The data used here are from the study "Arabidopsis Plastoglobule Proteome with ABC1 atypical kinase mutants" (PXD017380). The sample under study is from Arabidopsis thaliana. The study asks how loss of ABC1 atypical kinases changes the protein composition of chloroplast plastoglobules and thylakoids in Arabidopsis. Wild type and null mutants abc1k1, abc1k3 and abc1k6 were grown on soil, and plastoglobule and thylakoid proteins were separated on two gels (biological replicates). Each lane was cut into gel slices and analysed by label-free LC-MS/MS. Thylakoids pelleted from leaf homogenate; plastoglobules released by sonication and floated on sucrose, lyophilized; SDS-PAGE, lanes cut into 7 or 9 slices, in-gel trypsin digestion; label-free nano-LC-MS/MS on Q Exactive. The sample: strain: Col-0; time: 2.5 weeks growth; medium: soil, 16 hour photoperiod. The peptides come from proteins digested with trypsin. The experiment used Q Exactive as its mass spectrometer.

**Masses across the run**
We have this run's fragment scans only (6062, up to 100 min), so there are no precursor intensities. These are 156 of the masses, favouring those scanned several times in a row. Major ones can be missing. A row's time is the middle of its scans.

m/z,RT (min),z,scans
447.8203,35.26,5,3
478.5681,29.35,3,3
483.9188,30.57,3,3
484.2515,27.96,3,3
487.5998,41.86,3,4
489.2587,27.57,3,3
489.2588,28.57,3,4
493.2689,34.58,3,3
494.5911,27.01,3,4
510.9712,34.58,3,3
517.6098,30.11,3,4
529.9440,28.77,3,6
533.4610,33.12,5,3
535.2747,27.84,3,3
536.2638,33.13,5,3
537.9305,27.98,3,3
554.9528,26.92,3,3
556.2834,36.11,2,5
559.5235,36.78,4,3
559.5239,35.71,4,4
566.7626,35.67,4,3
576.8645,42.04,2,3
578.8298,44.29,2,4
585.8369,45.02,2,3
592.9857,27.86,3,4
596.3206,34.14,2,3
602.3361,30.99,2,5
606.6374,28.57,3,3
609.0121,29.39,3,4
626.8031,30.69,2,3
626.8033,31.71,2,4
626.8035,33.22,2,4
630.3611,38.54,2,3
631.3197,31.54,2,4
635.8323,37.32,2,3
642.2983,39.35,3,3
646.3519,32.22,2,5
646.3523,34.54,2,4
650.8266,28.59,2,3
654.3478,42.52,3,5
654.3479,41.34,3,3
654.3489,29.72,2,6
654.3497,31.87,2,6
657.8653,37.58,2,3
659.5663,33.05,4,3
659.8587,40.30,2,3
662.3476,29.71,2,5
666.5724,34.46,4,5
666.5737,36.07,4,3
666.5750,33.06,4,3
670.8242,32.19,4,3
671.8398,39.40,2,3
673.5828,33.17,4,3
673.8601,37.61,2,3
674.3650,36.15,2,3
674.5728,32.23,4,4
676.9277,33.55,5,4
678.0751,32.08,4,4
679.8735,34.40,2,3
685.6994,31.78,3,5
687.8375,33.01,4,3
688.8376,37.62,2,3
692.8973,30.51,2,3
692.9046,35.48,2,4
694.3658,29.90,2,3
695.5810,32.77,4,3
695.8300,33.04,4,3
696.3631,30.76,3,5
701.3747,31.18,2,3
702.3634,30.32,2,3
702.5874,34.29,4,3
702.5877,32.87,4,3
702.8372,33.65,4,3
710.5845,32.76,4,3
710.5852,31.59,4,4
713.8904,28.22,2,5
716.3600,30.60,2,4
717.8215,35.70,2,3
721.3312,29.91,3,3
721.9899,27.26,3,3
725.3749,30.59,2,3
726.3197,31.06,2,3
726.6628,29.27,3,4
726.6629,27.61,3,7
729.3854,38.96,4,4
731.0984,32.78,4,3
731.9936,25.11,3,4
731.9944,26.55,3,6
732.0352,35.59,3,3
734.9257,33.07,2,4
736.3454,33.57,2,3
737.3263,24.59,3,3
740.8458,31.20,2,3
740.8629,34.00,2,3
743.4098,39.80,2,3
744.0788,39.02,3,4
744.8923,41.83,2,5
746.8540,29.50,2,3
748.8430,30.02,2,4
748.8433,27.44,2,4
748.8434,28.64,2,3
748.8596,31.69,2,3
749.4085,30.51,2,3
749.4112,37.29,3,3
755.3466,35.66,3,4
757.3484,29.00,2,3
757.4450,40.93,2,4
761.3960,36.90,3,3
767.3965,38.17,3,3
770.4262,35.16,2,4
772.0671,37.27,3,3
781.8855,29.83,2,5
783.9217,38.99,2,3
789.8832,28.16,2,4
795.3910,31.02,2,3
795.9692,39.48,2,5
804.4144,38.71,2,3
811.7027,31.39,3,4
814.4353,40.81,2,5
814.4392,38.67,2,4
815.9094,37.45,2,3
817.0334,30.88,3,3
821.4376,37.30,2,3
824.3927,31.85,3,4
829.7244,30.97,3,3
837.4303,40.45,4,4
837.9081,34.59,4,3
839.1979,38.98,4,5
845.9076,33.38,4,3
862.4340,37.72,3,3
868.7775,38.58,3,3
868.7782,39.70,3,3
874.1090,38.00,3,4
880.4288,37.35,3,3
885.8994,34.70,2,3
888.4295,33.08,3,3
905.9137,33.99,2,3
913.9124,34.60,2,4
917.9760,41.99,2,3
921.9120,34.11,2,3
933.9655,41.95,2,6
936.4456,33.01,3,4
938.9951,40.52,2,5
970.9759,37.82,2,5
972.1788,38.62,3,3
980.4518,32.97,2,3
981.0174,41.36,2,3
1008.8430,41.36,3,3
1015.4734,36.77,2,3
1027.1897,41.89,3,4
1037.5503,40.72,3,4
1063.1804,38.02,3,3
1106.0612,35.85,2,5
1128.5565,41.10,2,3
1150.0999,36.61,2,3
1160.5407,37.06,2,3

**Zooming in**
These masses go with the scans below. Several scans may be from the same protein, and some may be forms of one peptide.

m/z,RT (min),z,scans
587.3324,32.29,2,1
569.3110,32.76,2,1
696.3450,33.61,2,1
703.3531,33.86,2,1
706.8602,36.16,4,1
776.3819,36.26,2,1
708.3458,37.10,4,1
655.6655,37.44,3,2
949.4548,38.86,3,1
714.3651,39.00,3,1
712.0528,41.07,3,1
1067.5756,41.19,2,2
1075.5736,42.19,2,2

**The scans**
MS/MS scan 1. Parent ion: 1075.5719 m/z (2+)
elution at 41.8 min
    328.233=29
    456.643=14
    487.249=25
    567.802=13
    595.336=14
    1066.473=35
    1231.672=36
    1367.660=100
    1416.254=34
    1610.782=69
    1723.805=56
Marked peaks: {"y12": 1367.660, "y15": 1610.782, "y9": 1066.473, "y4": 487.249}
Putative IDs:
1) TLLVLSGVTSISM(diox)LESPENK, 35%
2) anything else, 65%
Source protein: Phosphoglycolate phosphatase 1B, chloroplastic (PGLP1B, P0DKC4), if the peptide is right

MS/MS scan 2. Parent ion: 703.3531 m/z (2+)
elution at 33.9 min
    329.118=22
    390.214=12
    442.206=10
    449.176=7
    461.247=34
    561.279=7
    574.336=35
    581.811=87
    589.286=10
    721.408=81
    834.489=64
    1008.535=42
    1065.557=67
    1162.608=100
Marked peaks: {"y10": 1162.608, "y10++": 581.811, "y6": 721.408, "y9": 1065.557, "y7": 834.489, "y8": 1008.535, "y5": 574.336, "y4": 461.247, "y3": 390.214, "PGC(pam)LF internal": 589.286}
Putative IDs:
1) ENPGC(pam)LFIATNR, 90%
Source protein: Phosphoglycolate phosphatase 1B, chloroplastic (PGLP1B, P0DKC4) (or a close relative)

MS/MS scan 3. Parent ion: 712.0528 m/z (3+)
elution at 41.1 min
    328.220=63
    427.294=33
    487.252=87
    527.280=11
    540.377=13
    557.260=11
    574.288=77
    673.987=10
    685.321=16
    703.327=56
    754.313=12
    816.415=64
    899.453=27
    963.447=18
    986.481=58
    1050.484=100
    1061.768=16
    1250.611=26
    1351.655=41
Marked peaks: {"y9": 1050.484, "y4": 487.252, "y5": 574.288, "y7": 816.415, "b3": 328.220, "y9-CH4SO": 986.481, "y6": 703.327, "y12": 1351.655, "b4": 427.294, "y8-CH4SO": 899.453, "y11": 1250.611, "y8": 963.447, "y6-H2O": 685.321, "b5": 540.377, "y5-NH3": 557.260}
Putative IDs:
1) TLLVLSGVTSISM(ox)LESPENK, 99%
Source protein: Phosphoglycolate phosphatase 1B, chloroplastic (PGLP1B, P0DKC4)

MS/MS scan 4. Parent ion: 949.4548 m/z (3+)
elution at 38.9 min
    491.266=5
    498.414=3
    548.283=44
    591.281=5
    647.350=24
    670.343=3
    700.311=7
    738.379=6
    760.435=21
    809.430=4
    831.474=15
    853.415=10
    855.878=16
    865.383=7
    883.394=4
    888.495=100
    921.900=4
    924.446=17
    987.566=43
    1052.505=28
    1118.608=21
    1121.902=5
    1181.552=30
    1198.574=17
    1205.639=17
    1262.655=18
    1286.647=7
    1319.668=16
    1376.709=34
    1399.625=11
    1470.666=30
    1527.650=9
Marked peaks: {"y9": 888.495, "y5": 548.283, "y10": 987.566, "y15": 1376.709, "b11": 1181.552, "b13": 1470.666, "b10": 1052.505, "y6": 647.350, "y11": 1118.608, "y7": 760.435, "y13": 1262.655, "y12": 1205.639, "b9": 924.446, "y14": 1319.668, "b17-H2O++": 855.878, "y8": 831.474, "b12": 1399.625, "b8": 853.415, "b12++": 700.311, "b7": 738.379, "y4": 491.266, "b11++": 591.281, "b18-NH3++": 921.900}
Putative IDs:
1) DAVTHLTDAQEW(diox)AGGGSMVGALVGSTQR, 90%
Source protein: Phosphoglycolate phosphatase 1B, chloroplastic (PGLP1B, P0DKC4) (or a close relative)

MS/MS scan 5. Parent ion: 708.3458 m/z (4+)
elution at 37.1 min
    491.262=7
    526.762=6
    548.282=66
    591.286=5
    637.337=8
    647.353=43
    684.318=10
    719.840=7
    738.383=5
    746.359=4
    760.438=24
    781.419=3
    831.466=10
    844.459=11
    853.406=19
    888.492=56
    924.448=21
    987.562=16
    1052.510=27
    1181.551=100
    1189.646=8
Compared with scan 4, the neutral mass is about 15.99 Da lighter. Shared peaks include that scan's b11++, y4, y5, y6, y7, y8, y9 and y10.
Marked peaks: {"b11": 1181.551, "y5": 548.282, "y9": 888.492, "y6": 647.353, "b10": 1052.510, "y7": 760.438, "b9": 924.448, "b8": 853.406, "y10": 987.562, "b12++": 684.318, "y8": 831.466, "b6": 637.337, "b13++": 719.840, "y4": 491.262, "b10++": 526.762, "b7": 738.383, "b11++": 591.286}
Putative IDs:
1) DAVTHLTDAQEWAGGGSM(ox)VGALVGSTQR, 99%
Source protein: Phosphoglycolate phosphatase 1B, chloroplastic (PGLP1B, P0DKC4) (or a close relative)

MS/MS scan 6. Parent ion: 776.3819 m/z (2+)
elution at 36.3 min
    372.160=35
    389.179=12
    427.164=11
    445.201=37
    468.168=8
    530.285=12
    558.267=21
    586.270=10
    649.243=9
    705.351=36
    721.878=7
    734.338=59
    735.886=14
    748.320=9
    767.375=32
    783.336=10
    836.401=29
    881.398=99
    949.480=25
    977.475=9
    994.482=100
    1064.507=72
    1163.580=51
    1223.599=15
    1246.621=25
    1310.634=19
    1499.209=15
Marked peaks: {"y9": 1064.507, "y10": 1163.580, "y6": 705.351, "b3-NH3": 372.160, "prec-H2O++": 767.375, "y7": 836.401, "y8": 949.480, "y11-CH4SO": 1246.621, "b3": 389.179}
Putative IDs:
1) QLM(ox)VDLMSTVENR, 90%

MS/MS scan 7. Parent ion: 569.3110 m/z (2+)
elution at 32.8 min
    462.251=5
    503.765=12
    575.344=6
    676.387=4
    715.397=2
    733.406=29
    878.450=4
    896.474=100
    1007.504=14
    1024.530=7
Marked peaks: {"y7": 896.474, "y6": 733.406, "y8-NH3": 1007.504, "y8-H2O++": 503.765, "y8": 1024.530, "y4": 575.344, "y3": 462.251, "y5": 676.387, "y7-H2O": 878.450, "y6-H2O": 715.397}
Putative IDs:
1) IQYGTLC(cam)IR(me), 85%
2) anything else, 15%
Source protein: Phosphoglycolate phosphatase 1B, chloroplastic (PGLP1B, P0DKC4) (or a close relative)

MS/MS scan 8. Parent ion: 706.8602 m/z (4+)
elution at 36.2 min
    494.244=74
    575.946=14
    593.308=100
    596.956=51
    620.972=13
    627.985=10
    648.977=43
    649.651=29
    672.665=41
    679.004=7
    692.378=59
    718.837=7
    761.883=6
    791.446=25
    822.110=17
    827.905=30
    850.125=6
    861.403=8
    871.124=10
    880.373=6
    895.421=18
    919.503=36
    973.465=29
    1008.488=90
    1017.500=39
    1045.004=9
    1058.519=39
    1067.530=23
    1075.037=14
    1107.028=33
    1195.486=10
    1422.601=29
Marked peaks: {"y5": 593.308, "b18-H2O++": 1008.488, "y4": 494.244, "y6": 692.378, "b18++": 1017.500, "y19++": 1058.519, "y9": 919.503, "y20++": 1107.028, "b17-NH3++": 973.465, "y7": 791.446, "b15-NH3++": 895.421, "y20-CH4SO++": 1075.037, "y14++": 761.883}
Putative IDs:
1) QIELKPGFLM(ox)EHDHDVGAVVVGFDR, 90%
Source protein: Phosphoglycolate phosphatase 1B, chloroplastic (PGLP1B, P0DKC4) (or a close relative)

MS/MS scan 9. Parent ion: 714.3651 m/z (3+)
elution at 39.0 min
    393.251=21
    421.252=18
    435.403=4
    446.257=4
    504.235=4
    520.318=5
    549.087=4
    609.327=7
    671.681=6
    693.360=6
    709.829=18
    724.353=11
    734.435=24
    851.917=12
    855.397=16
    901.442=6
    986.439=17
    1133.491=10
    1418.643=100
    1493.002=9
Marked peaks: {"y12": 1418.643, "y12++": 709.829, "b4-H2O": 421.252, "y8": 986.439, "y7": 855.397, "y15++": 851.917, "y6": 724.353, "y9": 1133.491, "y5": 609.327, "y16++": 901.442, "b5-H2O": 520.318, "y4": 446.257}
Putative IDs:
1) EPLVVGKPSTFMMDYLADK, 99%
Source protein: Phosphoglycolate phosphatase 1B, chloroplastic (PGLP1B, P0DKC4) (or a close relative)

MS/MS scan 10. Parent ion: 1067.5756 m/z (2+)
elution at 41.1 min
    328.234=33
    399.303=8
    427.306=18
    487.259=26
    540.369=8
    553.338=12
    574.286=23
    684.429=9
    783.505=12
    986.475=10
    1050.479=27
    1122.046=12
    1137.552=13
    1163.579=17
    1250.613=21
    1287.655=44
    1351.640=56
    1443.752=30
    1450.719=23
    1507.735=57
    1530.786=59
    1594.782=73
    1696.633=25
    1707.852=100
The same neutral mass as scan 3, at another charge and at about the same time. The peaks in common include that scan's b5, y4, y5, y9, y11 and y12.
Marked peaks: {"y16": 1707.852, "y15": 1594.782, "y14": 1507.735, "y12": 1351.640, "y12-CH4SO": 1287.655, "y9": 1050.479, "y4": 487.259, "y5": 574.286, "y13": 1450.719, "y11": 1250.613, "y10": 1163.579, "b8": 783.505, "b7": 684.429, "b5": 540.369}
Putative IDs:
1) TLLVLSGVTSISM(ox)LESPENK, 99%
Source protein: Phosphoglycolate phosphatase 1B, chloroplastic (PGLP1B, P0DKC4)

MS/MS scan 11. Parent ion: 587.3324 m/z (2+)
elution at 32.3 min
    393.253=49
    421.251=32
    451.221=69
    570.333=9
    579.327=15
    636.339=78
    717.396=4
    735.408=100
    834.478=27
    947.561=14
Marked peaks: {"y7": 735.408, "y6": 636.339, "y4": 451.221, "b4-H2O": 421.251, "y8": 834.478, "y9": 947.561, "y7-H2O": 717.396}
Putative IDs:
1) EPLVVGKPSTF, 95%
Source protein: Phosphoglycolate phosphatase 1B, chloroplastic (PGLP1B, P0DKC4) (or a close relative)

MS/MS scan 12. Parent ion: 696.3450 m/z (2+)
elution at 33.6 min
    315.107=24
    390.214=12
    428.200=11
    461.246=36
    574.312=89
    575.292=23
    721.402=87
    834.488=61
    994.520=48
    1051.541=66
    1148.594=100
Relative to scan 2, the neutral mass is about 14.02 Da lighter. The peaks in common include scan 2's y3, y4, y6 and y7. Moved by the same mass: scan 2's y8 to 994.520, y9 to 1051.541, y10 to 1148.594.
Marked peaks: {"y10": 1148.594, "y6": 721.402, "y9": 1051.541, "y7": 834.488, "y8": 994.520, "y4": 461.246, "y3": 390.214, "PGC(cam)L internal": 428.200}
Putative IDs:
1) ENPGC(cam)LFIATNR, 99%
Source protein: Phosphoglycolate phosphatase 1B, chloroplastic (PGLP1B, P0DKC4) (or a close relative)

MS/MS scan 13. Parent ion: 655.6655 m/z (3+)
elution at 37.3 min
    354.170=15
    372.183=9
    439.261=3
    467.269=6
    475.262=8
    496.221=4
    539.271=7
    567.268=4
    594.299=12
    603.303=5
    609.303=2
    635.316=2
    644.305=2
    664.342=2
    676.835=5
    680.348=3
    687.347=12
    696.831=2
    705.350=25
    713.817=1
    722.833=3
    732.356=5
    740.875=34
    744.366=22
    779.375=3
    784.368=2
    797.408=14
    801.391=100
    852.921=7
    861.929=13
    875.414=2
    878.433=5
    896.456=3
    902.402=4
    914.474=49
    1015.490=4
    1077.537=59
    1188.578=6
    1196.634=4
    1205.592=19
Marked peaks: {"y8": 801.391, "y10": 1077.537, "y9": 914.474, "y14++": 740.875, "y13++": 705.350, "y7": 744.366, "y11": 1205.592, "b3-H2O": 354.170, "y15++": 797.408, "y16++": 861.929, "y11-H2O++": 594.299, "y6": 687.347, "b3": 372.183, "y4": 475.262, "y16-H2O++": 852.921, "y10++": 539.271, "y11-NH3": 1188.578, "y11++": 603.303, "y12++": 676.835, "y14-NH3++": 732.356, "GFQY internal": 496.221, "y9-H2O": 896.456, "y8-NH3": 784.368, "y13-NH3++": 696.831}
Putative IDs:
1) ELELAGFQYLGGPDDGKR, 99%
Source protein: Phosphoglycolate phosphatase 1B, chloroplastic (PGLP1B, P0DKC4) (or a close relative)

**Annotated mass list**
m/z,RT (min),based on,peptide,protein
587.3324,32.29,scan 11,EPLVVGKPSTF,PGLP1B (or a close relative)
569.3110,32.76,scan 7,IQYGTLC(cam)IR(me),PGLP1B (or a close relative)
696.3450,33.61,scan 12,ENPGC(cam)LFIATNR,PGLP1B (or a close relative)
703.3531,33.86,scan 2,ENPGC(pam)LFIATNR,PGLP1B (or a close relative)
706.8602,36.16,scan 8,QIELKPGFLM(ox)EHDHDVGAVVVGFDR,PGLP1B (or a close relative)
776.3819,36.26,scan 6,QLM(ox)VDLMSTVENR,-
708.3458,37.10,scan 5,DAVTHLTDAQEWAGGGSM(ox)VGALVGSTQR,PGLP1B (or a close relative)
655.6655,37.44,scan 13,ELELAGFQYLGGPDDGKR,PGLP1B (or a close relative)
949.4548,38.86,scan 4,DAVTHLTDAQEW(diox)AGGGSMVGALVGSTQR,PGLP1B (or a close relative)
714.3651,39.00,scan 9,EPLVVGKPSTFMMDYLADK,PGLP1B (or a close relative)
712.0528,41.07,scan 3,TLLVLSGVTSISM(ox)LESPENK,PGLP1B
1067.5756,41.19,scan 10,TLLVLSGVTSISM(ox)LESPENK,PGLP1B
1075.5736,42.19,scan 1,TLLVLSGVTSISM(diox)LESPENK (only a guess),"PGLP1B, if the peptide is right"

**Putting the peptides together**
- Scans 2, 3, 4, 5, 7, 8, 9, 10, 11, 12 and 13: 8 peptides of Phosphoglycolate phosphatase 1B, chloroplastic (PGLP1B, P0DKC4). These scans cover residues 177-219, 226-293 and 322-341 of its 362 residues. 7 of the peptides could also come from a close relative. Scan 1 may belong here too.